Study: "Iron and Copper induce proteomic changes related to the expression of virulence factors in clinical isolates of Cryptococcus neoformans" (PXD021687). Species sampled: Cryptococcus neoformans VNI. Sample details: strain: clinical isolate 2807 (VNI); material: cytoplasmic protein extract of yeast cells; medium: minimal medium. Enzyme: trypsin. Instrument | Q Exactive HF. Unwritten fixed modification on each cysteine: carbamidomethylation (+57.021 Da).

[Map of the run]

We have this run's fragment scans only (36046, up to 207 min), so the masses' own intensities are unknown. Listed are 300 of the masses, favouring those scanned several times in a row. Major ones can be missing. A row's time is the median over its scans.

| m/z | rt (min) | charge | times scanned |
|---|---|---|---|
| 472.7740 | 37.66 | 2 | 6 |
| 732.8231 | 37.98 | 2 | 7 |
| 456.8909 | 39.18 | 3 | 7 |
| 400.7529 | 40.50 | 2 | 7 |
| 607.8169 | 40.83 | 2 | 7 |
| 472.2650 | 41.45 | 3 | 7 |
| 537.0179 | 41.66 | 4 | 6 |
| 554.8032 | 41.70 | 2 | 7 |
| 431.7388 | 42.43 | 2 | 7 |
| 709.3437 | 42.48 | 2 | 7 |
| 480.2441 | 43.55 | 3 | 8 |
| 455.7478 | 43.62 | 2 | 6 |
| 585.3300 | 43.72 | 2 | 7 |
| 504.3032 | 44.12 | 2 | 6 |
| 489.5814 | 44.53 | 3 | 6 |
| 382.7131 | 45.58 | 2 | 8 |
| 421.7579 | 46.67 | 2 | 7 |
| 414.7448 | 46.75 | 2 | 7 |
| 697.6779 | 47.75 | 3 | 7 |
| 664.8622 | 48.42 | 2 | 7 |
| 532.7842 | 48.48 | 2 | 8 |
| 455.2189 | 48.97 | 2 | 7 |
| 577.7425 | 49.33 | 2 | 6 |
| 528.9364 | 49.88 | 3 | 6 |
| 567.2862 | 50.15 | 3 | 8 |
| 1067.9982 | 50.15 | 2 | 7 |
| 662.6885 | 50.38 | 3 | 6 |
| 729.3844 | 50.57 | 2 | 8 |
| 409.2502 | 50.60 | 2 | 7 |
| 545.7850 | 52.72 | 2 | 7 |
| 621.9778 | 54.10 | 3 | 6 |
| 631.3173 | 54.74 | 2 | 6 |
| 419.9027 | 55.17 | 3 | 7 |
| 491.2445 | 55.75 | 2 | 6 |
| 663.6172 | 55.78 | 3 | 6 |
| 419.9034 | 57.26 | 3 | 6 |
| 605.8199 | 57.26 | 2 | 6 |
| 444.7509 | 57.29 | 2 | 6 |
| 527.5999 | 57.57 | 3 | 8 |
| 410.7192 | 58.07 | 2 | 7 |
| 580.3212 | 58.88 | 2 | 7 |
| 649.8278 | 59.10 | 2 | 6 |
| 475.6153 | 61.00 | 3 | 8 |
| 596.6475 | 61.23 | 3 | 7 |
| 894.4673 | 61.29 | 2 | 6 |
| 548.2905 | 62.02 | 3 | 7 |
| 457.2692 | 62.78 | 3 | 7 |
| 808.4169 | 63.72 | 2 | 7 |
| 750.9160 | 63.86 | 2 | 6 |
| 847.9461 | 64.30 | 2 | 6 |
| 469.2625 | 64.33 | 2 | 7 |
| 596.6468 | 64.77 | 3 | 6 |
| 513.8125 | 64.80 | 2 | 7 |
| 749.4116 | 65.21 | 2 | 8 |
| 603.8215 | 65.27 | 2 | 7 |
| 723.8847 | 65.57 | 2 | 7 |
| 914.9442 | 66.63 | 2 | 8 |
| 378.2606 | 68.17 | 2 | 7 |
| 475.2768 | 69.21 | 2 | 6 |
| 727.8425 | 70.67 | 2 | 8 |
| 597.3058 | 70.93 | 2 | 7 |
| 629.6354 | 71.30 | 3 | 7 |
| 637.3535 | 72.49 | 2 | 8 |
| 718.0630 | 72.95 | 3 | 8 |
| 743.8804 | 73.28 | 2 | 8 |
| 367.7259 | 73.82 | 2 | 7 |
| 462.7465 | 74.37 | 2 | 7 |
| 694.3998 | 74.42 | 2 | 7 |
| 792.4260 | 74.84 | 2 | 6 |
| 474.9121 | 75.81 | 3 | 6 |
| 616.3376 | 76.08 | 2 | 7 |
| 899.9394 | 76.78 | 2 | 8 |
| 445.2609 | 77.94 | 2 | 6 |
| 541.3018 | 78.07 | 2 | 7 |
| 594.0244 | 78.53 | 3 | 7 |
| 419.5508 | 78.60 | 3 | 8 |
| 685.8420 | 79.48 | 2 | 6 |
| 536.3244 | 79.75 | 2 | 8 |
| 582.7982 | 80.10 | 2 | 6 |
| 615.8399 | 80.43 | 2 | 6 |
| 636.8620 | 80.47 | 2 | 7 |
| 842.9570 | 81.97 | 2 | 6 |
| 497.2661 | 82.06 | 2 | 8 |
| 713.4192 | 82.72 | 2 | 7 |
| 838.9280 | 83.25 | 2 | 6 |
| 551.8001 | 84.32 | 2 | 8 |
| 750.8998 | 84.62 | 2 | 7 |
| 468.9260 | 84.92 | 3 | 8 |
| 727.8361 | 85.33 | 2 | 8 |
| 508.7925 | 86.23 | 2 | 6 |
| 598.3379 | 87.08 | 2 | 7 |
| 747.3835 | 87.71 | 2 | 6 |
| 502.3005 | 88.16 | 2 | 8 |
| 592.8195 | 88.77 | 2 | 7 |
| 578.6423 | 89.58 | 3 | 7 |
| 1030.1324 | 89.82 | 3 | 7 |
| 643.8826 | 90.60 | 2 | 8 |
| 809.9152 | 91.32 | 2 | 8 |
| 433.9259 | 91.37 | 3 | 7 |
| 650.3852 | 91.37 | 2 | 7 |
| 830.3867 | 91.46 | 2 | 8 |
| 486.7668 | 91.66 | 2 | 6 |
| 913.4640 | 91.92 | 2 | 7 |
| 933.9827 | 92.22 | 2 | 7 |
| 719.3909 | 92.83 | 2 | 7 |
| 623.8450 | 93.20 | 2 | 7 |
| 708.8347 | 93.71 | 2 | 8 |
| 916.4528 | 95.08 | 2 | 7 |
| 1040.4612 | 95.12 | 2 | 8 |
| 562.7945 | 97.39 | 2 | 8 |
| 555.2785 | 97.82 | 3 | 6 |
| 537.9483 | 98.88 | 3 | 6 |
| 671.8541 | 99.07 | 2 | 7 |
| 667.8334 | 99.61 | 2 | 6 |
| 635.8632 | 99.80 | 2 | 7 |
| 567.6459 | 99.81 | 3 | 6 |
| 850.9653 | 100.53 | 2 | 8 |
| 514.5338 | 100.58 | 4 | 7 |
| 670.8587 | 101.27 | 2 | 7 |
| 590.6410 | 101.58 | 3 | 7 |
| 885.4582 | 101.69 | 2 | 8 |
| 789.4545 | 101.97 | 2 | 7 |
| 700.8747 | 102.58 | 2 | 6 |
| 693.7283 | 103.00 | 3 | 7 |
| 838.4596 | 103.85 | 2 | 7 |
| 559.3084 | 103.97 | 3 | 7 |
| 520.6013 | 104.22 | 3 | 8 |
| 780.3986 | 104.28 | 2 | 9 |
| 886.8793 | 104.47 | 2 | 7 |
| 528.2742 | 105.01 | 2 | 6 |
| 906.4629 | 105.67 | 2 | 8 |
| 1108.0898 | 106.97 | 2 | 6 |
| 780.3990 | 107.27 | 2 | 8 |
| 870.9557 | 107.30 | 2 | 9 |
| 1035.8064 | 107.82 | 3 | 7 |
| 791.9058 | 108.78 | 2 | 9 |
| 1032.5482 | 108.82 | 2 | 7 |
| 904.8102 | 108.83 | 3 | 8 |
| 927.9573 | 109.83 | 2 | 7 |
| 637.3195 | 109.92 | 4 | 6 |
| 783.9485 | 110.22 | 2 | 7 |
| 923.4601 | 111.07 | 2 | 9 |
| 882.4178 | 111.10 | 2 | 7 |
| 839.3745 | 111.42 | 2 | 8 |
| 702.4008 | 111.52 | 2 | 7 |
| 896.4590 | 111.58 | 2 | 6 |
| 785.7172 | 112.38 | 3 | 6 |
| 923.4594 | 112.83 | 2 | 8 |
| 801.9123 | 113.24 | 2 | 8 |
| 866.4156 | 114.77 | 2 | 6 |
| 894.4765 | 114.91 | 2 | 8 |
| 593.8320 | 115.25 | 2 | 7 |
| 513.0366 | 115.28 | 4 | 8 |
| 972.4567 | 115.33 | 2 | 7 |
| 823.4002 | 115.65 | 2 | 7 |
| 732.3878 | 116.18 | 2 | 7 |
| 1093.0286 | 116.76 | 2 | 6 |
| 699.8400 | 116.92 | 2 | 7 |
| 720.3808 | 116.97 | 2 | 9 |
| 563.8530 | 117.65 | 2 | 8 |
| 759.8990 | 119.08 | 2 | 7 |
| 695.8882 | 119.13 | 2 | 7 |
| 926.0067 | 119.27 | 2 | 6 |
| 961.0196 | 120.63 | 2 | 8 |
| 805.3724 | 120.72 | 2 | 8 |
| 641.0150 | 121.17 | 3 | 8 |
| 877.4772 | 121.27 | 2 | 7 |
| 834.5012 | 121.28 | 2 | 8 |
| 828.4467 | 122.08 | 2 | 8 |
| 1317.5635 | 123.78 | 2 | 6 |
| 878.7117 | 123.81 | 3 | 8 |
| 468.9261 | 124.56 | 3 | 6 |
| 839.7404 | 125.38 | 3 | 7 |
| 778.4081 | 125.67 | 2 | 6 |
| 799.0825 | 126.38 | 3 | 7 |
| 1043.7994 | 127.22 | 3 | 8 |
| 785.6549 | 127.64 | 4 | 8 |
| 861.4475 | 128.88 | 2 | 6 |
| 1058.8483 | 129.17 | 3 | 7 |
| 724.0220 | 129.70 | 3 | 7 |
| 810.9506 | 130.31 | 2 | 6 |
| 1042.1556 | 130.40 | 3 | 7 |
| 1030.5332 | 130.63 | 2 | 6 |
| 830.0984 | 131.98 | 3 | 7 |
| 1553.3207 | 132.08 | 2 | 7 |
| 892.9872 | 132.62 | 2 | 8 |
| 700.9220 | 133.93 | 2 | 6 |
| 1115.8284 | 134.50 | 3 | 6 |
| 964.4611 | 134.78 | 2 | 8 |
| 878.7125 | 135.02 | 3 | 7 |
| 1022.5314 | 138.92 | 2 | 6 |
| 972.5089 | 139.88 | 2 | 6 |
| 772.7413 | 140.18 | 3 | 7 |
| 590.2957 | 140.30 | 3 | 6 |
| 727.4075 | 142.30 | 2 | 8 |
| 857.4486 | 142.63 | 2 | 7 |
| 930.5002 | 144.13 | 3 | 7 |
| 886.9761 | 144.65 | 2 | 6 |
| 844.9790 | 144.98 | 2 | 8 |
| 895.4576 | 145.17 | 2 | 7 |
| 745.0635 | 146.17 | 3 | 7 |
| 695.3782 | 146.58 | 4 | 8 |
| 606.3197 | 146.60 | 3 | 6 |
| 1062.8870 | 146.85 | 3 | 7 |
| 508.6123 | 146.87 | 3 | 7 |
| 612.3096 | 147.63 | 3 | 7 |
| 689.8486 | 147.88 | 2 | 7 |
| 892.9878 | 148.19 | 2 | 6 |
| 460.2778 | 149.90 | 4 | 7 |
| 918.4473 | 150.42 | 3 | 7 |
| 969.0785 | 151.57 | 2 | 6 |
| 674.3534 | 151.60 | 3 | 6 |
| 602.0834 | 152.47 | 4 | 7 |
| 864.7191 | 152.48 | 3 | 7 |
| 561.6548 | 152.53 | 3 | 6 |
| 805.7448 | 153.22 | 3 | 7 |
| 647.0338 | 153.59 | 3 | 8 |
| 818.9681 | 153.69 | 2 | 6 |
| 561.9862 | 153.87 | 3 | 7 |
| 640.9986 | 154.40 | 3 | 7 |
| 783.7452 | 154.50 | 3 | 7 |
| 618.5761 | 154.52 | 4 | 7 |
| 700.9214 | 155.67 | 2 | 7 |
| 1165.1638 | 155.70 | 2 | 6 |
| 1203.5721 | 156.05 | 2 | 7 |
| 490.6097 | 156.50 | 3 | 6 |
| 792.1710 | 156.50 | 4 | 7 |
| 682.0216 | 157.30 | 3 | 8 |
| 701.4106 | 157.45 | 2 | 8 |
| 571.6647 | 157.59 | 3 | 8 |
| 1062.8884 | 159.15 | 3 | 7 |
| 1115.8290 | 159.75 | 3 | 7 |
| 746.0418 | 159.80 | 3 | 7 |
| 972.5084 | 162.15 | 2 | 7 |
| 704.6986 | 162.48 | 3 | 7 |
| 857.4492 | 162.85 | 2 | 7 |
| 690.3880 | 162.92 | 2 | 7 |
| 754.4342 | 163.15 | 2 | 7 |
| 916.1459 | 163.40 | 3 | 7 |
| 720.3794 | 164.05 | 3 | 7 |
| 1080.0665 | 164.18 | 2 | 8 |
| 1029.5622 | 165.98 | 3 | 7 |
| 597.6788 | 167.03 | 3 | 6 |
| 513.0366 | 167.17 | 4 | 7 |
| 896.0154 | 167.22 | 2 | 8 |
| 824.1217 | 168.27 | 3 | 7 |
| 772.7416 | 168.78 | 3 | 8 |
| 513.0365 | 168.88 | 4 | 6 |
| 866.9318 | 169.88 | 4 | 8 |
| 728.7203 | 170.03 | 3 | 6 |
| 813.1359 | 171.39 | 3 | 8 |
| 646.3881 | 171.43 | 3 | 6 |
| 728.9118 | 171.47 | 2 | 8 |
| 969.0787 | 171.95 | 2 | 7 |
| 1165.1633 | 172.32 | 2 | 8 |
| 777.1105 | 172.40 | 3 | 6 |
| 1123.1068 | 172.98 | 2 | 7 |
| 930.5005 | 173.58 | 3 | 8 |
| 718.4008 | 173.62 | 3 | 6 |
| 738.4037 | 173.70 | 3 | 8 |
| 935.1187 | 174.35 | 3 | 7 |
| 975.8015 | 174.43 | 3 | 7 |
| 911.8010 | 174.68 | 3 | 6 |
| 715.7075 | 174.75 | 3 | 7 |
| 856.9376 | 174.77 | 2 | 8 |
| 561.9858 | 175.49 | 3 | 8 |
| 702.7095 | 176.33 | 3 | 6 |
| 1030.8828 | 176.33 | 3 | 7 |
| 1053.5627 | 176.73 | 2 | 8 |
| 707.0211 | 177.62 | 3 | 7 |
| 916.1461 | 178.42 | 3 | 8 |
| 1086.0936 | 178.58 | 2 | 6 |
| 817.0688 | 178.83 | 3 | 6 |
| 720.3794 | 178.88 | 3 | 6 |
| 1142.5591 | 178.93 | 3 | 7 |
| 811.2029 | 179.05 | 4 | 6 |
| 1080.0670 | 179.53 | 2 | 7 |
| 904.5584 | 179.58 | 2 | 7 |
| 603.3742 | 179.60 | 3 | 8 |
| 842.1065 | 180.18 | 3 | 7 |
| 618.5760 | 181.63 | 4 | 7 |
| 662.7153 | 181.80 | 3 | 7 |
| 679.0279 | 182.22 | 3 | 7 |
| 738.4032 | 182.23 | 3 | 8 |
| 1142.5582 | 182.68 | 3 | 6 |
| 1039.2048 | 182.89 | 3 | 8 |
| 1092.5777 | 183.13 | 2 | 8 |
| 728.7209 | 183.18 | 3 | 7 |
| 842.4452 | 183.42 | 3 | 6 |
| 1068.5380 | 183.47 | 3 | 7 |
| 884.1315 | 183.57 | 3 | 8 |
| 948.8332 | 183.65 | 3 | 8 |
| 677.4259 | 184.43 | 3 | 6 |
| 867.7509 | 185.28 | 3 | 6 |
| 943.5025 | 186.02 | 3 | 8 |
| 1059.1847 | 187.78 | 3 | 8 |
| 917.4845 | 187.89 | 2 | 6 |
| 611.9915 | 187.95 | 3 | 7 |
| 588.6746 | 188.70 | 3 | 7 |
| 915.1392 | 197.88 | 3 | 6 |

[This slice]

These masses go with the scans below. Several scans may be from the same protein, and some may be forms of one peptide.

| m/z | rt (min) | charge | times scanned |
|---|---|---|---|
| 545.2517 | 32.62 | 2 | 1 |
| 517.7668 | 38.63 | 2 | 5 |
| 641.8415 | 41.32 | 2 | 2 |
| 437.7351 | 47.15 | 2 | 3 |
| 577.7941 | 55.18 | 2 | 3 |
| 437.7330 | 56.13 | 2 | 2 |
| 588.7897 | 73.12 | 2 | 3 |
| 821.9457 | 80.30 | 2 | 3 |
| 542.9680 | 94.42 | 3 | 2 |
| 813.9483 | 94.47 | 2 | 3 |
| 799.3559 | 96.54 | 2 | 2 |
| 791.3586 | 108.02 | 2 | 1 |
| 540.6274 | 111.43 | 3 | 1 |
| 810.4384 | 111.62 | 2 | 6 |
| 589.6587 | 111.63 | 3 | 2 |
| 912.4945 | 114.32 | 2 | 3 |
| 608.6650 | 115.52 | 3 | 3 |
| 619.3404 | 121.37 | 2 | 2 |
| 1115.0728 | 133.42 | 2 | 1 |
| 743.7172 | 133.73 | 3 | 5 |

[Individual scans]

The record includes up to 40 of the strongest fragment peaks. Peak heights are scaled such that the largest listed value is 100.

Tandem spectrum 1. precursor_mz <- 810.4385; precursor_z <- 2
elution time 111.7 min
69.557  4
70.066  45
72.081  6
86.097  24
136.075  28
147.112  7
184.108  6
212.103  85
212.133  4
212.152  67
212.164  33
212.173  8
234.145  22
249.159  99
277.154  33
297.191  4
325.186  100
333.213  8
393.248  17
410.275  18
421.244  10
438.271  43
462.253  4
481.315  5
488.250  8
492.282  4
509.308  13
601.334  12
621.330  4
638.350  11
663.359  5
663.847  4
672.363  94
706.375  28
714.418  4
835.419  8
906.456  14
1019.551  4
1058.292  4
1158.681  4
Putative peptide: YIPNLIAEPFEVSK, 99%
Labelled peaks:
ion	m/z
int IPN	325.19
a2+	249.16
y12++	672.36
int PN	212.10
P immonium	70.07
int IPNL	438.27
b2+	277.15
y6+	706.38
Y immonium	136.08
L/I immonium	86.10
y2+	234.15
y8+	906.46
int PNLIA	509.31
b5+	601.33
int PNLIAE	638.35
y7+	835.42
b4+	488.25
y3+	333.21
y1+	147.11
int PN-CO	184.11
V immonium	72.08
y12-H2O++	663.36
b6+	714.42
y4+	462.25
y12-NH3++	663.85

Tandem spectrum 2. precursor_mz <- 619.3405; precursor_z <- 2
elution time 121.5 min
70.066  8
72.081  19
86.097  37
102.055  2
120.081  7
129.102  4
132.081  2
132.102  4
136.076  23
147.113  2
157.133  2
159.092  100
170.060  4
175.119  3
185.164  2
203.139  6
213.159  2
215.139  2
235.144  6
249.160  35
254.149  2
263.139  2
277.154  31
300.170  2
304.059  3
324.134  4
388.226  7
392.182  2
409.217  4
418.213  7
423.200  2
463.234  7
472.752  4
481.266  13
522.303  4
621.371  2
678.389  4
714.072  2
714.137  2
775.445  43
Putative peptide: YLWPGVLSFR, 99%
Labelled peaks:
ion	m/z
W immonium	159.09
y7+	775.45
L/I immonium	86.10
a2+	249.16
b2+	277.15
Y immonium	136.08
V immonium	72.08
y8++	481.27
P immonium	70.07
b3+	463.23
F immonium	120.08
y7++	388.23
y4+	522.30
y8-NH3++	472.75
y3+	409.22
y6+	678.39
y1+	175.12
y5+	621.37
int PGV	254.15
int VL-CO	185.16
int LW	300.17
int VL	213.16

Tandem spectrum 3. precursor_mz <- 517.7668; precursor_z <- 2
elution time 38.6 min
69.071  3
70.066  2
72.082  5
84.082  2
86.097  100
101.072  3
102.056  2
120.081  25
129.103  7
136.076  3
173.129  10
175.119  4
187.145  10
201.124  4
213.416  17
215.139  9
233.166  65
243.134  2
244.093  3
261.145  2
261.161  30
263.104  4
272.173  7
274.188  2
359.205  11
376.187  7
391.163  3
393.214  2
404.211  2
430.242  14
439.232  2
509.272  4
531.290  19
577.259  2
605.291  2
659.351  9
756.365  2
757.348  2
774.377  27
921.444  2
Putative peptide: IFDQTASPR, 99%
Labelled peaks:
ion	m/z
L/I immonium	86.10
a2+	233.17
b2+	261.16
y7+	774.38
F immonium	120.08
y5+	531.29
y4+	430.24
y3+	359.21
y6+	659.35
b3+	376.19
y2+	272.17
y1+	175.12
int FD	263.10
Q immonium	101.07
int DQ	244.09
int FDQ	391.16
P immonium	70.07
y8+	921.44
b5+	605.29
y7-NH3+	757.35
y7-H2O+	756.37

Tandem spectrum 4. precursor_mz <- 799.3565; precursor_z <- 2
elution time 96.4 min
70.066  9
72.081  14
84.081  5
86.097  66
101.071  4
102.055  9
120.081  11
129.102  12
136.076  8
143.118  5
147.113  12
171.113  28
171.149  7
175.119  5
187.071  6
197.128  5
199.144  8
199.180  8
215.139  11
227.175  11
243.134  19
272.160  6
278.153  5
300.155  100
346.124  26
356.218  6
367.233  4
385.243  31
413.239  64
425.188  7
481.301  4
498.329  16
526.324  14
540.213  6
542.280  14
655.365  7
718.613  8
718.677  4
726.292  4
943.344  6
Putative peptide: LGEIIEGCWDM(ox)MK, 90%; LGEIIEGCWDMM(ox)K, 5%
Localization is not certain.
Labelled peaks for the first candidate:
ion	m/z
b3+	300.16
L/I immonium	86.10
b4+	413.24
a4+	385.24
b2+	171.11
int EI	243.13
a5+	498.33
b5+	526.32
y1+	147.11
y1-H2O+	129.10
int II	227.18
int EI-CO	215.14
E immonium	102.06
int II-CO	199.18
b6+	655.37
y3+	425.19
y4+	540.21
int EII	356.22
a3+	272.16
y7+	943.34
int GE	187.07
y2+	278.15
K-NH3 immonium	84.08
a2+	143.12
y5+	726.29

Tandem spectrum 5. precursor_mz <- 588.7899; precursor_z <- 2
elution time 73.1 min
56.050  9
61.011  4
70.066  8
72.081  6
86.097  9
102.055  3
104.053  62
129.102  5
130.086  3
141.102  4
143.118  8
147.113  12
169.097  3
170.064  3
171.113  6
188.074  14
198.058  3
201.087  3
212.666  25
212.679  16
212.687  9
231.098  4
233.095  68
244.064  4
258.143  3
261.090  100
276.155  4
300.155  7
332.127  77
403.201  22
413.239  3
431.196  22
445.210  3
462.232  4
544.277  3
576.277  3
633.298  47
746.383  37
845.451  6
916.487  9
Putative peptide: MEAVLGNWEK, 99%
Labelled peaks:
ion	m/z
b2+	261.09
b3+	332.13
a2+	233.10
M immonium	104.05
y5+	633.30
y6+	746.38
a4+	403.20
b4+	431.20
y1+	147.11
L/I immonium	86.10
y8+	916.49
int AV-CO	143.12
int EAV	300.16
y7+	845.45
V immonium	72.08
int AV	171.11
y1-H2O+	129.10
y3+	462.23
y2+	276.16
int EA	201.09
y4+	576.28
y3-NH3+	445.21
E immonium	102.06
int EAVL	413.24
y1-NH3+	130.09
b5+	544.28
y2-H2O+	258.14

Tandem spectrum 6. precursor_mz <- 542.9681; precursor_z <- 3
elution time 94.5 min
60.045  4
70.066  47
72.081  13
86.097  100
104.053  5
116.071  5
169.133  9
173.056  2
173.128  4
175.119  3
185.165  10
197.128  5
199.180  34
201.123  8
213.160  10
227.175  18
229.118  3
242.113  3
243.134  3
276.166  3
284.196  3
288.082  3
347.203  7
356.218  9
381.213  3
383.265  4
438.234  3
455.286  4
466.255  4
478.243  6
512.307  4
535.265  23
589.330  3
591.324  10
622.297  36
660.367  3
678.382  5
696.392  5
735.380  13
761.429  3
Putative peptide: LIEVGPSPVLSGMATR, 99%
Labelled peaks:
ion	m/z
L/I immonium	86.10
P immonium	70.07
y6+	622.30
a2+	199.18
y5+	535.27
b2+	227.18
V immonium	72.08
y7+	735.38
int VL-CO	185.17
int VL	213.16
b3+	356.22
int PV-CO	169.13
int LS	201.12
y3+	347.20
y4+	478.24
b7-H2O+	678.38
b7+	696.39
int PV	197.13
M immonium	104.05
int LS-CO	173.13
S immonium	60.05
y9++	466.26
b4+	455.29
b5+	512.31
y2+	276.17
int IE	243.13
y1+	175.12
int EV	229.12
int PSPV	381.21
int GPS	242.11

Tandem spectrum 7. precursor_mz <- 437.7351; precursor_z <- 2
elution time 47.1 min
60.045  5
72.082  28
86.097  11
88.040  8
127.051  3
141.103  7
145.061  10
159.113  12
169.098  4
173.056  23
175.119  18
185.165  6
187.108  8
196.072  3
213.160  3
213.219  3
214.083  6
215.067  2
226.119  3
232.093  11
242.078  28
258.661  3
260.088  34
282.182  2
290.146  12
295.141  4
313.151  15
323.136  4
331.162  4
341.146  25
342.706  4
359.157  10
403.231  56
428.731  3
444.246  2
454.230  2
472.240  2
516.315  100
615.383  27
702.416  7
Putative peptide: DGSVILDR, 99%
Labelled peaks:
ion	m/z
y4+	516.32
y3+	403.23
b3+	260.09
V immonium	72.08
b3-H2O+	242.08
y5+	615.38
b4-H2O+	341.15
b2+	173.06
y1+	175.12
int SV-CO	159.11
y2+	290.15
L/I immonium	86.10
a3+	232.09
b4+	359.16
a2+	145.06
a1+	88.04
int SV	187.11
y6+	702.42
int VI-CO	185.17
S immonium	60.05
y6-H2O++	342.71
a4+	331.16
int SV-H2O	169.10
int VI	213.16
y4++	258.66
parent-H2O++	428.73
b5-H2O+	454.23
b5+	472.24
a5+	444.25

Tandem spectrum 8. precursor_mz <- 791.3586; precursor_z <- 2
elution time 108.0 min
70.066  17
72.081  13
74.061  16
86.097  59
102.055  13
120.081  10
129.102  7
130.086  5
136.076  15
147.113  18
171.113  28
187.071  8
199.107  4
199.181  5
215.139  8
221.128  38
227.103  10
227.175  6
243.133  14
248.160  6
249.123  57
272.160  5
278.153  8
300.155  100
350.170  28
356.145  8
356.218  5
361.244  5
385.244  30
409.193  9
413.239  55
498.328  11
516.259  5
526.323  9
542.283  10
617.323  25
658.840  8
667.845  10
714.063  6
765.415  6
Against scan 4, this peptide measures about 16.00 Da lighter. Recurring here: that scan's b2+, b3+, b4+, b5+, y1+ and y2+. Shifted by that mass: scan 4's y3+ to 409.19.
Putative peptide: LGEIIEGCWDMMK, 99%
Labelled peaks:
ion	m/z
b3+	300.16
L/I immonium	86.10
b4+	413.24
a4+	385.24
b2+	171.11
y1+	147.11
int EI	243.13
E immonium	102.06
a5+	498.33
b5+	526.32
y3+	409.19
int EI-CO	215.14
int GE	187.07
y2+	278.15
y1-H2O+	129.10
int II	227.18
a3+	272.16
int II-CO	199.18
y1-NH3+	130.09
int EII	356.22

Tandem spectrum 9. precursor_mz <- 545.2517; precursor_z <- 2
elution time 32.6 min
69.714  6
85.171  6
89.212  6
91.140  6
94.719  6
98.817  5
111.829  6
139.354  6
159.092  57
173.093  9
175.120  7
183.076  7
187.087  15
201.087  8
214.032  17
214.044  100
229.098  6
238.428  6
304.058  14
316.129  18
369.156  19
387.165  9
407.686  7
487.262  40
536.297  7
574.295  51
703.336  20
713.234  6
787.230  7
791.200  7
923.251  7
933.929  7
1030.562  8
Putative peptide: EAWESPSQR, 99%
Labelled peaks:
ion	m/z
W immonium	159.09
y5+	574.30
y4+	487.26
y6+	703.34
b3-H2O+	369.16
int WE	316.13
a2+	173.09
b3+	387.17
b2+	201.09
y1+	175.12
b2-H2O+	183.08

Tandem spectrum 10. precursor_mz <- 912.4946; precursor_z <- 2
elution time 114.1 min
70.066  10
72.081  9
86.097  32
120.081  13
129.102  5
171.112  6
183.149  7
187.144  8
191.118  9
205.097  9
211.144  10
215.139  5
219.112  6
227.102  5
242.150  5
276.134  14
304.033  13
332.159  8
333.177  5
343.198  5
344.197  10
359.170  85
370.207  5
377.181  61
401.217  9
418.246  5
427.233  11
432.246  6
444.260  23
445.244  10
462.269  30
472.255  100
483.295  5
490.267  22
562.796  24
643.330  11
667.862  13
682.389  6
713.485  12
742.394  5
Putative peptide: GFATIPLPGIDVPFHSR, 90%
Labelled peaks:
ion	m/z
b5-H2O+	472.26
b4-H2O+	359.17
b4+	377.18
L/I immonium	86.10
a5+	462.27
y10++	562.80
b5+	490.27
b3+	276.13
F immonium	120.08
y12++	667.86
y5+	643.33
int VPF	344.20
int IP	211.14
P immonium	70.07
b2+	205.10
V immonium	72.08
int FA-CO	191.12
int TI-CO	187.14
int IP-CO	183.15
b7-H2O+	682.39
int FA	219.11
int GI	171.11
int TI	215.14
y6+	742.39

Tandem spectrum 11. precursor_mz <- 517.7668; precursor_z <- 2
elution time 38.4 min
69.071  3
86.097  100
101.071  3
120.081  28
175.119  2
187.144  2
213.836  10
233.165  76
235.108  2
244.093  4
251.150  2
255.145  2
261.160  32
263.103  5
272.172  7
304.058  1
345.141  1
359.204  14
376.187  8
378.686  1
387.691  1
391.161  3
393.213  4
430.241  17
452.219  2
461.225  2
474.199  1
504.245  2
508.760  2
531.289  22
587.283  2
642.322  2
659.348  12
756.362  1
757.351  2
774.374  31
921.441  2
The same precursor as scan 3 and at about the same time. Recurring here: scan 3's y1+, y2+, y3+, y4+, y5+, y6+, y7+ and y8+.
Putative peptide: IFDQTASPR, 99%
Labelled peaks:
ion	m/z
L/I immonium	86.10
a2+	233.17
b2+	261.16
y7+	774.37
F immonium	120.08
y5+	531.29
y4+	430.24
y3+	359.20
y6+	659.35
b3+	376.19
y2+	272.17
int FD	263.10
int DQ	244.09
int FDQ	391.16
Q immonium	101.07
y8+	921.44
y6-NH3+	642.32
y7-NH3+	757.35
y1+	175.12
y2-NH3+	255.15
y8-H2O++	452.22
b5-H2O+	587.28
y8++	461.23
parent-H2O++	508.76
int FD-CO	235.11
b4+	504.25
y7-H2O+	756.36
y7-H2O++	378.69
int DQT	345.14
y7++	387.69

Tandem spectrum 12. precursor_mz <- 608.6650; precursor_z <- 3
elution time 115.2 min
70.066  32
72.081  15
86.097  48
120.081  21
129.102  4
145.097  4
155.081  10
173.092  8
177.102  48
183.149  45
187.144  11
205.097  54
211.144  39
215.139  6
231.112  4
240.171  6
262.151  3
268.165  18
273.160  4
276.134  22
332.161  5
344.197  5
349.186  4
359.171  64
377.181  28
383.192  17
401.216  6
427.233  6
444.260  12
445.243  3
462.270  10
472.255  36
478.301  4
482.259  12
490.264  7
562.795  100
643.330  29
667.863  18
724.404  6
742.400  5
Same neutral mass as scan 10, in a different charge state. The peaks in common include scan 10's b2+, b3+, b4+, b5+, y5+, y6+, y10++ and y12++.
Putative peptide: GFATIPLPGIDVPFHSR, 99%
Labelled peaks:
ion	m/z
y10++	562.80
b4-H2O+	359.17
b2+	205.10
L/I immonium	86.10
a2+	177.10
int IP-CO	183.15
int IP	211.14
b5-H2O+	472.26
P immonium	70.07
y5+	643.33
b4+	377.18
b3+	276.13
F immonium	120.08
y12++	667.86
int LPG	268.17
int PGID	383.19
V immonium	72.08
int PGIDV	482.26
int TI-CO	187.14
int PG	155.08
a5+	462.27
int AT	173.09
b5+	490.26
y13++	724.40
int TI	215.14
y6+	742.40
int VPF	344.20
int PLPGI	478.30
int AT-CO	145.10
a4+	349.19
y2+	262.15

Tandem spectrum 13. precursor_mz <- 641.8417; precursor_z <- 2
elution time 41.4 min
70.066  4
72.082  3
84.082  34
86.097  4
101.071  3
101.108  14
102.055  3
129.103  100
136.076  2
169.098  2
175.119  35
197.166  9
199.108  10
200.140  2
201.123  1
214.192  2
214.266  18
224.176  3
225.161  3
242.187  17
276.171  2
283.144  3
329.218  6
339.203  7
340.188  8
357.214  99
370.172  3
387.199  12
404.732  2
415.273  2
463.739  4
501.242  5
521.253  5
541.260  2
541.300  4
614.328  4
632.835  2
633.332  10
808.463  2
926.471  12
Putative peptide: KIDPSQLNPDR, 99%
Labelled peaks:
ion	m/z
b3+	357.21
y1+	175.12
K-NH3 immonium	84.08
b2+	242.19
a1+	101.11
y3+	387.20
y8+	926.47
parent-NH3++	633.33
b3-NH3+	340.19
b3-H2O+	339.20
a3+	329.22
y9++	521.25
y4+	501.24
y5+	614.33
P immonium	70.07
L/I immonium	86.10
y8++	463.74
b5+	541.30
b2-H2O+	224.18
b2-NH3+	225.16
y3-NH3+	370.17
Q immonium	101.07
a2+	214.19
parent-H2O++	632.84

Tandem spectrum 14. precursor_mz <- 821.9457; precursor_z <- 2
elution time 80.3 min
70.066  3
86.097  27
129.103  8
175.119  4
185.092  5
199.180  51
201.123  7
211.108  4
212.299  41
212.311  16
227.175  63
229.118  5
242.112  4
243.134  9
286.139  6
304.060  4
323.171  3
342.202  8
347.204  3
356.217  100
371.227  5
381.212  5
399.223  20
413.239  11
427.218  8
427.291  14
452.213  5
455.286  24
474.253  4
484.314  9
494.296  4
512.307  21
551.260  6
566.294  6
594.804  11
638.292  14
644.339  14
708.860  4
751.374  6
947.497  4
Relative to scan 6, the neutral mass is about 15.99 Da heavier. Recurring here: scan 6's b2+, b3+, b4+, b5+, y1+ and y3+. Moved by the same mass, divided by the ion's charge: that scan's y5+ to 551.26, y6+ to 638.29, y7+ to 751.37, y9++ to 474.25.
Putative peptide: LIEVGPSPVLSGM(ox)ATR, 99%
Labelled peaks:
ion	m/z
b3+	356.22
b2+	227.18
a2+	199.18
L/I immonium	86.10
b4+	455.29
b5+	512.31
int IEVG	399.22
y6+	638.29
a4+	427.29
y13++	644.34
y12++	594.80
int IE	243.13
a5+	484.31
int IEV	342.20
int LS	201.12
int EVG	286.14
y7+	751.37
y11++	566.29
y5+	551.26
int EV	229.12
int PS	185.09
int PSPV	381.21
y9+	947.50
int GPS	242.11
y9++	474.25
b5-H2O+	494.30
int EV-H2O	211.11
y14++	708.86
y1+	175.12
P immonium	70.07
y3+	347.20

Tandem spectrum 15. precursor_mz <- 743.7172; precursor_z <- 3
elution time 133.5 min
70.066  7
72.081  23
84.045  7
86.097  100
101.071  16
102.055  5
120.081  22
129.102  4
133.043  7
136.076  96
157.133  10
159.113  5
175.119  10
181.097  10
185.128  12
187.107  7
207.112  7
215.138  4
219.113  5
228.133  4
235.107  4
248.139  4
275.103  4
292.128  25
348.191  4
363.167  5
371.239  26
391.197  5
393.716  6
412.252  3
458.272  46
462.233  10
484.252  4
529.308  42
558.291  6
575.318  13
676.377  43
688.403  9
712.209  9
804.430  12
Putative peptide: LAYNILTECLAYQFASPVR, 99%
Labelled peaks:
ion	m/z
L/I immonium	86.10
Y immonium	136.08
y4+	458.27
y6+	676.38
y5+	529.31
y3+	371.24
int YQ	292.13
V immonium	72.08
F immonium	120.08
Q immonium	101.07
b5+	575.32
b2+	185.13
y7+	804.43
y1+	175.12
b4+	462.23
a2+	157.13
b6+	688.40
P immonium	70.07
int AY-CO	207.11
C(cam) immonium	133.04
E-H2O immonium	84.05
b5-NH3+	558.29
y7-H2O++	393.72
int YNI	391.20
int FA	219.11
E immonium	102.06
int AYQ	363.17
int LT	215.14
int AY	235.11
int NI	228.13
b3+	348.19
y8++	484.25

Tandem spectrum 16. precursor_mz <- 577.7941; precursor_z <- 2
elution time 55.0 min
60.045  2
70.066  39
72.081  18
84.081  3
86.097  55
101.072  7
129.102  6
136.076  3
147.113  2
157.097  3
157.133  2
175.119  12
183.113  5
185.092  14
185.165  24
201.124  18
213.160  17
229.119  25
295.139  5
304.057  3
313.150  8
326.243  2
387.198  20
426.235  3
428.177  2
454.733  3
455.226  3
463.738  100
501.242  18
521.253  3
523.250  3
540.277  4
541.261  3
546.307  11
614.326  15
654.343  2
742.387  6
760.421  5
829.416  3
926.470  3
Compared with scan 13, this peptide measures about 128.10 Da lighter. Recurring here: scan 13's y1+, y3+, y4+, y5+, y8+, y8++ and y9++. Shifted by that mass: that scan's b3+ to 229.12 (b2+ here).
Putative peptide: IDPSQLNPDR, 99%
Labelled peaks:
ion	m/z
y8++	463.74
L/I immonium	86.10
P immonium	70.07
b2+	229.12
y3+	387.20
y4+	501.24
a2+	201.12
y5+	614.33
int PS	185.09
y1+	175.12
int PSQ	313.15
Q immonium	101.07
y6+	742.39
int PSQ-H2O	295.14
int PSQLN	540.28
y8-NH3++	455.23
y7+	829.42
int PS-CO	157.10
int PSQL	426.24
y9++	521.25
y8-H2O++	454.73
y8+	926.47
b5+	541.26
b5-H2O+	523.25
int DPSQ	428.18
S immonium	60.05
b6+	654.34

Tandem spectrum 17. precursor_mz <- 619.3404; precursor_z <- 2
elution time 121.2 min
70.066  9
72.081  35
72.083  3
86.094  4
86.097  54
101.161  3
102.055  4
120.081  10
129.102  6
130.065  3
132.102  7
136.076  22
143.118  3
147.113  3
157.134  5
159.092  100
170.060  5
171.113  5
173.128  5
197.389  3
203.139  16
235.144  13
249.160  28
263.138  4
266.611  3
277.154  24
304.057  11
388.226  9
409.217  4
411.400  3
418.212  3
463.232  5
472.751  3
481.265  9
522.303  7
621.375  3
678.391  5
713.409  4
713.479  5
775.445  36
Same precursor as scan 2 and at about the same time. Recurring here: that scan's b3+, y3+, y4+, y5+, y6+, y7+, y7++ and y8++.
Putative peptide: YLWPGVLSFR, 99%
Labelled peaks:
ion	m/z
W immonium	159.09
L/I immonium	86.10
y7+	775.45
V immonium	72.08
a2+	249.16
b2+	277.15
Y immonium	136.08
F immonium	120.08
y8++	481.27
y7++	388.23
P immonium	70.07
y4+	522.30
b3+	463.23
y6+	678.39
y3+	409.22
y8-NH3++	472.75
y5+	621.38

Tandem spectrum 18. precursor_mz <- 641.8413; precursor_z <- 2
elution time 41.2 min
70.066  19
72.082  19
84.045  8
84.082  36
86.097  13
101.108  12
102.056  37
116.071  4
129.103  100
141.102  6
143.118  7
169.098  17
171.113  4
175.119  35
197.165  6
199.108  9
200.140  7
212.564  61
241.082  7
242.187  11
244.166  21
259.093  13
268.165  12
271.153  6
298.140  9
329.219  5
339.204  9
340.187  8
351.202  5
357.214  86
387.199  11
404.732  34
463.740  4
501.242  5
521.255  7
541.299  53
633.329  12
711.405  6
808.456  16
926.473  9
The same precursor as scan 13 and at about the same time. Shared peaks include that scan's b3+, b5+, y1+, y3+, y4+, y8+, y8++ and y9++.
Putative peptide: KIDPSQLNPDR, 99%
Labelled peaks:
ion	m/z
b3+	357.21
b5+	541.30
K-NH3 immonium	84.08
y1+	175.12
P immonium	70.07
L/I immonium	86.10
a1+	101.11
parent-NH3++	633.33
y3+	387.20
b2+	242.19
y8+	926.47
b3-H2O+	339.20
Q-NH3 immonium	84.05
b3-NH3+	340.19
y9++	521.26
b5++	271.15
a3+	329.22
y4+	501.24
y8++	463.74

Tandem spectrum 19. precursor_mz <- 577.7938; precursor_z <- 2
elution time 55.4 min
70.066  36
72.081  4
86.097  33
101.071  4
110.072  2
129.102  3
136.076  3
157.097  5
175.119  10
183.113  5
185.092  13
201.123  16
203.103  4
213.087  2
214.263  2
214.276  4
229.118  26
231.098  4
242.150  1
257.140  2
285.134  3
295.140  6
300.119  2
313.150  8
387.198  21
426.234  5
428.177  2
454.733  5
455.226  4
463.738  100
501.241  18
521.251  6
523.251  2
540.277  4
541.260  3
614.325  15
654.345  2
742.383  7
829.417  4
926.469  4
The same precursor as scan 16 and at about the same time. Recurring here: scan 16's y3+, y4+, y5+, y6+, y7+, y8+, y8++ and y9++.
Putative peptide: IDPSQLNPDR, 99%
Labelled peaks:
ion	m/z
y8++	463.74
P immonium	70.07
L/I immonium	86.10
b2+	229.12
y3+	387.20
y4+	501.24
a2+	201.12
y5+	614.33
int PS	185.09
y1+	175.12
int PSQ	313.15
y6+	742.38
y9++	521.25
int PSQ-H2O	295.14
int PSQL	426.23
y8-H2O++	454.73
int PS-CO	157.10
y8-NH3++	455.23
y7+	829.42
Q immonium	101.07
y8+	926.47
int PSQLN	540.28
b5+	541.26
b5-H2O+	523.25
b6+	654.35
int DPSQ	428.18
int DP	213.09
int DPS	300.12
int QL	242.15

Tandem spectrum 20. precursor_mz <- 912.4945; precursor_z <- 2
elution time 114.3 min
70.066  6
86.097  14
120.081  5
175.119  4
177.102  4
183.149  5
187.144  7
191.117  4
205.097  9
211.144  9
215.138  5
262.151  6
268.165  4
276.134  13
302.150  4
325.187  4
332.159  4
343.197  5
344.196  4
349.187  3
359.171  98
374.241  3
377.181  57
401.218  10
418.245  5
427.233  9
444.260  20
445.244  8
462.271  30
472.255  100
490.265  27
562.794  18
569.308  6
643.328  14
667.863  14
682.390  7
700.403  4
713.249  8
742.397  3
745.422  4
Same precursor as scan 10 and at about the same time. Recurring here: that scan's b2+, b3+, b4+, b5+, y5+, y6+, y10++ and y12++.
Putative peptide: GFATIPLPGIDVPFHSR, 99%
Labelled peaks:
ion	m/z
b5-H2O+	472.26
b4-H2O+	359.17
b4+	377.18
a5+	462.27
b5+	490.27
y10++	562.79
y5+	643.33
L/I immonium	86.10
y12++	667.86
b3+	276.13
b2+	205.10
int IP	211.14
b7-H2O+	682.39
int TI-CO	187.14
P immonium	70.07
b6-H2O+	569.31
y2+	262.15
int IP-CO	183.15
int TI	215.14
F immonium	120.08
a2+	177.10
b7+	700.40
int VPF	344.20
y1+	175.12
int LPG	268.17
a4+	349.19
y6+	742.40

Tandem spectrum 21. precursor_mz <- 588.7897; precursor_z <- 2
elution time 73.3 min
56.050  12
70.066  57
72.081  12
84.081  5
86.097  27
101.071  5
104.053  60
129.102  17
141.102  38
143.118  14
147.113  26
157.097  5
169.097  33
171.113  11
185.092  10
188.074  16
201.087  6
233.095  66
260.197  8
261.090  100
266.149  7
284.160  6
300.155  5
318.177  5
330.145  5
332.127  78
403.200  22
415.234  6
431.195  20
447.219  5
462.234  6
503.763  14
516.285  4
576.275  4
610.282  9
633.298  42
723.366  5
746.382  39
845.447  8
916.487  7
The same precursor as scan 5 and at about the same time. Recurring here: scan 5's b4+, y1+, y3+, y4+, y5+, y6+, y7+ and y8+.
Putative peptide: MEAVLGNWEK, 99%
Labelled peaks:
ion	m/z
b2+	261.09
b3+	332.13
a2+	233.10
M immonium	104.05
y5+	633.30
y6+	746.38
L/I immonium	86.10
y1+	147.11
a4+	403.20
b4+	431.20
y1-H2O+	129.10
int AV-CO	143.12
V immonium	72.08
int AV	171.11
y7+	845.45
y8+	916.49
int EA	201.09
y3+	462.23
K-NH3 immonium	84.08
int EAV	300.16
y4+	576.28

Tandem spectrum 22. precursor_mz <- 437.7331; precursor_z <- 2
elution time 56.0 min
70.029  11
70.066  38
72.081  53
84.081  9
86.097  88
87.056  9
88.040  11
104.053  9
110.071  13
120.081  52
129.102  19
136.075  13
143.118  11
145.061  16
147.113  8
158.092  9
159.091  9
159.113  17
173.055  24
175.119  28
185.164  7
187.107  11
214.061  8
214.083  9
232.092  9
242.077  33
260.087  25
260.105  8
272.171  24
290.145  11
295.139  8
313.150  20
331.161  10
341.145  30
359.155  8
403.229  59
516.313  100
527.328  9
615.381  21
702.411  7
The same precursor as scan 7, but 9 min later. The peaks in common include scan 7's b3+, b4+, y1+, y2+, y3+, y4+, y5+ and y6+.
Putative peptide: DGSVILDR, 99%
Labelled peaks:
ion	m/z
y4+	516.31
L/I immonium	86.10
y3+	403.23
V immonium	72.08
b3-H2O+	242.08
b4-H2O+	341.15
y1+	175.12
b3+	260.09
b2+	173.06
y5+	615.38
int SV-CO	159.11
a2+	145.06
int SV	187.11
y2+	290.15
a1+	88.04
a4+	331.16
y1-NH3+	158.09
a3+	232.09
b4+	359.16
y6+	702.41

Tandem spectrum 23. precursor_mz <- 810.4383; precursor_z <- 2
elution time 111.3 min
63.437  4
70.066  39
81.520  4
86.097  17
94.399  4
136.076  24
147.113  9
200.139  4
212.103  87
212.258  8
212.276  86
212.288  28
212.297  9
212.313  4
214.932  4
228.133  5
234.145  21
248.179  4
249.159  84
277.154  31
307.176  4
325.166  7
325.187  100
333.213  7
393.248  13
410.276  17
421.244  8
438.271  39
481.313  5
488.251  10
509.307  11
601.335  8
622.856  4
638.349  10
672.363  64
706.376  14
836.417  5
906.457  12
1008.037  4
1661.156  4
Same precursor as scan 1 and at about the same time. Shared peaks include scan 1's b4+, b5+, y1+, y2+, y3+, y6+, y8+ and y12++.
Putative peptide: YIPNLIAEPFEVSK, 99%
Labelled peaks:
ion	m/z
int IPN	325.19
int PN	212.10
a2+	249.16
y12++	672.36
P immonium	70.07
int IPNL	438.27
b2+	277.15
Y immonium	136.08
y2+	234.15
L/I immonium	86.10
y6+	706.38
y8+	906.46
int PNLIA	509.31
int PNLIAE	638.35
b4+	488.25
y1+	147.11
b5+	601.34
y3+	333.21
int NL	228.13
int NL-CO	200.14

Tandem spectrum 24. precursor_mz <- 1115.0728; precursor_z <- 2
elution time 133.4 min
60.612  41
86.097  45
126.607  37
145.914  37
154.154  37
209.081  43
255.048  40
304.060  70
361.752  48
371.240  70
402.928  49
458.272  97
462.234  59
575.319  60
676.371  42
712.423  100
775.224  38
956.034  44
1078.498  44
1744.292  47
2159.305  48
Same neutral mass as scan 15, in a different charge state and at about the same time. The peaks in common include scan 15's b4+, b5+, y3+, y4+ and y6+.
Putative peptide: LAYNILTECLAYQFASPVR, 90%
Labelled peaks:
ion	m/z
y4+	458.27
y3+	371.24
b5+	575.32
b4+	462.23
L/I immonium	86.10
y6+	676.37

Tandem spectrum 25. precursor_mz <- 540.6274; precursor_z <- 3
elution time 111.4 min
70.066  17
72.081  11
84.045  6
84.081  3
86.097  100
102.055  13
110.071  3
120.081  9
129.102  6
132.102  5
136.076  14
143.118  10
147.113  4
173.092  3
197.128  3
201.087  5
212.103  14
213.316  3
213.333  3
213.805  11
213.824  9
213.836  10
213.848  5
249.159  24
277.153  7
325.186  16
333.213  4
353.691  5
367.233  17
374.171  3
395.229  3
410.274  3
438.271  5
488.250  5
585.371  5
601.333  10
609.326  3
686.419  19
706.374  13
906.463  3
Same neutral mass as scan 23, at another charge and at about the same time. Shared peaks include scan 23's b2+, b4+, b5+, y1+, y3+, y6+ and y8+.
Putative peptide: YIPNLIAEPFEVSK, 99%
Labelled peaks:
ion	m/z
L/I immonium	86.10
a2+	249.16
P immonium	70.07
int IPN	325.19
Y immonium	136.08
int PN	212.10
y6+	706.37
E immonium	102.06
V immonium	72.08
b5+	601.33
F immonium	120.08
b2+	277.15
E-H2O immonium	84.05
y1-H2O+	129.10
int AE	201.09
int IPNL	438.27
b4+	488.25
y6++	353.69
y1+	147.11
y3+	333.21
y8+	906.46
y5+	609.33
K-NH3 immonium	84.08
int AE-CO	173.09
int EPF	374.17

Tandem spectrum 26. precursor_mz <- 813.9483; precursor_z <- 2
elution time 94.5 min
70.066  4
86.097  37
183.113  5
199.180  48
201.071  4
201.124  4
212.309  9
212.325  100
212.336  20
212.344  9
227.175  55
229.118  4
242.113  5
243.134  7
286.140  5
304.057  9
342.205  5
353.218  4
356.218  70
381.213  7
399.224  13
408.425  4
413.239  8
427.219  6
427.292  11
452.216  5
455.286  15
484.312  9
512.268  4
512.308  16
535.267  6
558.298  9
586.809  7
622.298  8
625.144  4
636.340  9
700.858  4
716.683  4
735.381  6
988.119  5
Same neutral mass as scan 6, at another charge and at about the same time. The peaks in common include that scan's b2+, b3+, b4+, b5+, y5+, y6+ and y7+.
Putative peptide: LIEVGPSPVLSGMATR, 90%
Labelled peaks:
ion	m/z
b3+	356.22
b2+	227.18
a2+	199.18
L/I immonium	86.10
b5+	512.31
b4+	455.29
int IEVG	399.22
a4+	427.29
y13++	636.34
a5+	484.31
y11++	558.30
y6+	622.30
int IE	243.13
y12++	586.81
int PSPV	381.21
y7+	735.38
y5+	535.27
int GPS	242.11
int EVG	286.14
int LS-H2O	183.11
int IEV	342.21
int LS	201.12
int EV	229.12
P immonium	70.07
y14++	700.86

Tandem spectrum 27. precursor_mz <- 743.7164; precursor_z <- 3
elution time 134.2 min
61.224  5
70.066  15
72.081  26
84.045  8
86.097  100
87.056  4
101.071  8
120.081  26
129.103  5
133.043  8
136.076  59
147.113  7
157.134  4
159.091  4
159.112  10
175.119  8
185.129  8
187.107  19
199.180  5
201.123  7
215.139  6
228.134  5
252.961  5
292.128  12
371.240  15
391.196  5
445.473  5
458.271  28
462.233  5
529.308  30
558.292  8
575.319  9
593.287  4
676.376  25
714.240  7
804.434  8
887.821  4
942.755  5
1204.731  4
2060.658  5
The same precursor as scan 15. The peaks in common include that scan's b4+, b5+, y1+, y3+, y4+, y5+, y6+ and y7+.
Putative peptide: LAYNILTECLAYQFASPVR, 99%
Labelled peaks:
ion	m/z
L/I immonium	86.10
Y immonium	136.08
y5+	529.31
y4+	458.27
V immonium	72.08
F immonium	120.08
y6+	676.38
y3+	371.24
P immonium	70.07
int YQ	292.13
b5+	575.32
y7+	804.43
Q immonium	101.07
y1+	175.12
b2+	185.13
b5-NH3+	558.29
E-H2O immonium	84.05
C(cam) immonium	133.04
int LT	215.14
b4+	462.23
int YNI	391.20
int NI	228.13
a2+	157.13
N immonium	87.06

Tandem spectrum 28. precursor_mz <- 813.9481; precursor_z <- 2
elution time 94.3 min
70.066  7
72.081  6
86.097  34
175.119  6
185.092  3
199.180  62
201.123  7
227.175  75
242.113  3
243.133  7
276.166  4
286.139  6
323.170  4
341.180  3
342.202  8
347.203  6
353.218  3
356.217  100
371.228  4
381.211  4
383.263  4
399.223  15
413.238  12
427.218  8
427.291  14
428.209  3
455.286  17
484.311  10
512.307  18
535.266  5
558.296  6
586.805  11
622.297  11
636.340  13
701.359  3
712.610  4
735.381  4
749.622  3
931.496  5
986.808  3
The same precursor as scan 26 and at about the same time. Recurring here: that scan's b4+, b5+, y5+, y6+, y7+, y11++, y12++ and y13++.
Putative peptide: LIEVGPSPVLSGMATR, 99%
Labelled peaks:
ion	m/z
b3+	356.22
b2+	227.18
a2+	199.18
L/I immonium	86.10
b5+	512.31
b4+	455.29
int IEVG	399.22
a4+	427.29
y13++	636.34
y6+	622.30
y12++	586.81
a5+	484.31
int IEV	342.20
int LS	201.12
P immonium	70.07
int IE	243.13
V immonium	72.08
int EVG	286.14
y3+	347.20
y1+	175.12
y11++	558.30
y5+	535.27
y9+	931.50
y7+	735.38
int PSPV	381.21
y2+	276.17
int PS	185.09
int GPS	242.11
int VGPS	341.18

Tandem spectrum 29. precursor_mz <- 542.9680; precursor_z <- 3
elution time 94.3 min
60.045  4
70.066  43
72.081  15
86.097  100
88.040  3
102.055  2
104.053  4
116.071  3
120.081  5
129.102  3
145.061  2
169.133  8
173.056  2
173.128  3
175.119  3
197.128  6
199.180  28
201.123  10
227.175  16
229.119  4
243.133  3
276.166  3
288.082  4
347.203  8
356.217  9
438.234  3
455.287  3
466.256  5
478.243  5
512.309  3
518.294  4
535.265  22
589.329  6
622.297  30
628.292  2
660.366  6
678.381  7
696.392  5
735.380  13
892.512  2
The same neutral mass as scan 26, in a different charge state and at about the same time. Recurring here: that scan's b2+, b3+, b4+, b5+, y5+, y6+ and y7+.
Putative peptide: LIEVGPSPVLSGMATR, 99%
Labelled peaks:
ion	m/z
L/I immonium	86.10
P immonium	70.07
y6+	622.30
a2+	199.18
y5+	535.27
b2+	227.18
V immonium	72.08
y7+	735.38
int LS	201.12
b3+	356.22
y3+	347.20
int PV-CO	169.13
b7-H2O+	678.38
int PV	197.13
y4+	478.24
b7+	696.39
y9++	466.26
S immonium	60.05
M immonium	104.05
int EV	229.12
y1+	175.12
int IE	243.13
int LS-CO	173.13
b4+	455.29
y2+	276.17
b5+	512.31
E immonium	102.06
int SG	145.06
b9+	892.51
Probable co-eluting peptide: QDAIEALDIAASGQVK, 3+, precursor 543.62. Ions: y5+ 518.29, y6+ 589.33, b6+ 628.29, y7+ 660.37

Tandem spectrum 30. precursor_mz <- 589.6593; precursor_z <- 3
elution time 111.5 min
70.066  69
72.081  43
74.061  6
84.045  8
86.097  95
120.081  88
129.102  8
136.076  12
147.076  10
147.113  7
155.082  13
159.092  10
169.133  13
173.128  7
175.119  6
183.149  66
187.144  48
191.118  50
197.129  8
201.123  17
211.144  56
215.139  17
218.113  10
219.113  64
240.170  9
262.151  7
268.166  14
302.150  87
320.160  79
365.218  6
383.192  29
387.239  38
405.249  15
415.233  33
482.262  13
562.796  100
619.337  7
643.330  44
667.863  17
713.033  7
Relative to scan 12, this peptide measures about 57.02 Da lighter. Recurring here: that scan's y2+, y5+, y10++ and y12++. Moved by the same mass: scan 12's b3+ to 219.11 (b2+ here), b4+ to 320.16 (b3+ here).
Putative peptide: FATIPLPGIDVPFHSR, 99%
Labelled peaks:
ion	m/z
y10++	562.80
L/I immonium	86.10
F immonium	120.08
b3-H2O+	302.15
b3+	320.16
P immonium	70.07
int IP-CO	183.15
b2+	219.11
int IP	211.14
a2+	191.12
int TI-CO	187.14
y5+	643.33
V immonium	72.08
b4-H2O+	415.23
int PGID	383.19
int TI	215.14
y12++	667.86
int LPG	268.17
int VP-CO	169.13
int PGIDV	482.26
int PG	155.08
int VP	197.13
y2+	262.15
y11++	619.34
int PLPG	365.22
T immonium	74.06
y1+	175.12

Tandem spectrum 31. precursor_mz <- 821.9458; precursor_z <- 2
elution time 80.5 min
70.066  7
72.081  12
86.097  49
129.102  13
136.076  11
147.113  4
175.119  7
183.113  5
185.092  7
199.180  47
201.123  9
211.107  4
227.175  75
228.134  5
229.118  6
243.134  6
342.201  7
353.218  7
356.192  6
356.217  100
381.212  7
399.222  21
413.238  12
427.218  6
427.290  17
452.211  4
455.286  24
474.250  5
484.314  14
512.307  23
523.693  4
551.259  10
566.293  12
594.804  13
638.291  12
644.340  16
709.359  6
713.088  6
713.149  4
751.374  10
The same precursor as scan 14 and at about the same time. Recurring here: scan 14's y1+, y5+, y6+, y7+, y9++, y11++, y12++ and y13++.
Putative peptide: LIEVGPSPVLSGM(ox)ATR, 99%
Labelled peaks:
ion	m/z
b3+	356.22
b2+	227.18
L/I immonium	86.10
a2+	199.18
b4+	455.29
b5+	512.31
int IEVG	399.22
a4+	427.29
y13++	644.34
a5+	484.31
y12++	594.80
y11++	566.29
y6+	638.29
V immonium	72.08
y5+	551.26
y7+	751.37
int LS	201.12
int PS	185.09
int PSPV	381.21
y1+	175.12
int IEV	342.20
P immonium	70.07
int IE	243.13
int EV	229.12
int LS-H2O	183.11
y9++	474.25
int EV-H2O	211.11

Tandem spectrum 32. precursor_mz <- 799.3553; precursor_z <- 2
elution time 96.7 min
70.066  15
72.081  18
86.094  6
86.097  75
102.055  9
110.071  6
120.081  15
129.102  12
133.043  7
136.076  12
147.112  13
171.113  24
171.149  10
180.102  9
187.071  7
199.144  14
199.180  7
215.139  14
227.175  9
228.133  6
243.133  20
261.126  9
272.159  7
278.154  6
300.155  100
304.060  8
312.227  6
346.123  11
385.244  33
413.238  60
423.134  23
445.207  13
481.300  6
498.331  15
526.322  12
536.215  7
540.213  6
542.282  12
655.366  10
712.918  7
Same precursor as scan 4 and at about the same time. Shared peaks include scan 4's b2+, b3+, b4+, b5+, b6+, y1+, y2+ and y4+.
Putative peptide: LGEIIEGCWDM(ox)MK, 95%; LGEIIEGCWDMM(ox)K, 5%
Localization is not certain.
Labelled peaks for the first candidate:
ion	m/z
b3+	300.16
L/I immonium	86.10
b4+	413.24
a4+	385.24
b2+	171.11
int EI	243.13
a5+	498.33
int EI-CO	215.14
y1+	147.11
y1-H2O+	129.10
b5+	526.32
b6+	655.37
int II	227.18
E immonium	102.06
y2-NH3+	261.13
a3+	272.16
int II-CO	199.18
int GE	187.07
C(cam) immonium	133.04
y2+	278.15
y4+	540.21

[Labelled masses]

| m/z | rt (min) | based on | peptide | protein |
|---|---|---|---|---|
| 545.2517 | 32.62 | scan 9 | EAWESPSQR | Fatty acid synthase subunit beta, fungi type (J9VVH4) |
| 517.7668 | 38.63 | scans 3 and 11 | IFDQTASPR | Fatty acid synthase subunit beta, fungi type (J9VVH4) |
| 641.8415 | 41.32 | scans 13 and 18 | KIDPSQLNPDR | Fatty acid synthase subunit beta, fungi type (J9VVH4) |
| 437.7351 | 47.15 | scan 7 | DGSVILDR | Fatty acid synthase subunit beta, fungi type (J9VVH4) |
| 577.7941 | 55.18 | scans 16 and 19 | IDPSQLNPDR | Fatty acid synthase subunit beta, fungi type (J9VVH4) |
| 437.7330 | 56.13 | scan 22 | DGSVILDR | Fatty acid synthase subunit beta, fungi type (J9VVH4) |
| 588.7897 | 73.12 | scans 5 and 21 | MEAVLGNWEK | Fatty acid synthase subunit beta, fungi type (J9VVH4) |
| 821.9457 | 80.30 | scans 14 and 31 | LIEVGPSPVLSGM(ox)ATR | Fatty acid synthase subunit beta, fungi type (J9VVH4) |
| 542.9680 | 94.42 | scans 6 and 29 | LIEVGPSPVLSGMATR | Fatty acid synthase subunit beta, fungi type (J9VVH4) |
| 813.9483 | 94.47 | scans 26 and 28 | LIEVGPSPVLSGMATR | Fatty acid synthase subunit beta, fungi type (J9VVH4) |
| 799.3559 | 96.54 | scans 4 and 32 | LGEIIEGCWDM(ox)MK (site uncertain) | Fatty acid synthase subunit beta, fungi type (J9VVH4) |
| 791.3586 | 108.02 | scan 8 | LGEIIEGCWDMMK | Fatty acid synthase subunit beta, fungi type (J9VVH4) |
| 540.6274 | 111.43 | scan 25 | YIPNLIAEPFEVSK | Fatty acid synthase subunit beta, fungi type (J9VVH4) |
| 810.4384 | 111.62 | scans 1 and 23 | YIPNLIAEPFEVSK | Fatty acid synthase subunit beta, fungi type (J9VVH4) |
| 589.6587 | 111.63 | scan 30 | FATIPLPGIDVPFHSR | Fatty acid synthase subunit beta, fungi type (J9VVH4) |
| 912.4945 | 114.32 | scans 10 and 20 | GFATIPLPGIDVPFHSR | Fatty acid synthase subunit beta, fungi type (J9VVH4) |
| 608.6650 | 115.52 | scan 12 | GFATIPLPGIDVPFHSR | Fatty acid synthase subunit beta, fungi type (J9VVH4) |
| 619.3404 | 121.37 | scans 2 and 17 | YLWPGVLSFR | Fatty acid synthase subunit beta, fungi type (J9VVH4) |
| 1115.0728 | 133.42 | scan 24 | LAYNILTECLAYQFASPVR | Fatty acid synthase subunit beta, fungi type (J9VVH4) |
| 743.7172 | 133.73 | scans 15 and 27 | LAYNILTECLAYQFASPVR | Fatty acid synthase subunit beta, fungi type (J9VVH4) |

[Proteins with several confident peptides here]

- Scans 1, 2, 3, 4, 5, 6, 7, 8, 9, 10, 11, 12, 13, 14, 15, 16, 17, 18, 19, 20, 21, 22, 23, 24, 25, 26, 27, 28, 29, 30, 31 and 32: 13 peptides of Fatty acid synthase subunit beta, fungi type (CNAG_02099, J9VVH4). These scans cover residues 1966-1978, 1984-2018, 2024-2034, 2039-2052, 2058-2085, 2088-2106 and 2123-2138 of its 2514 residues.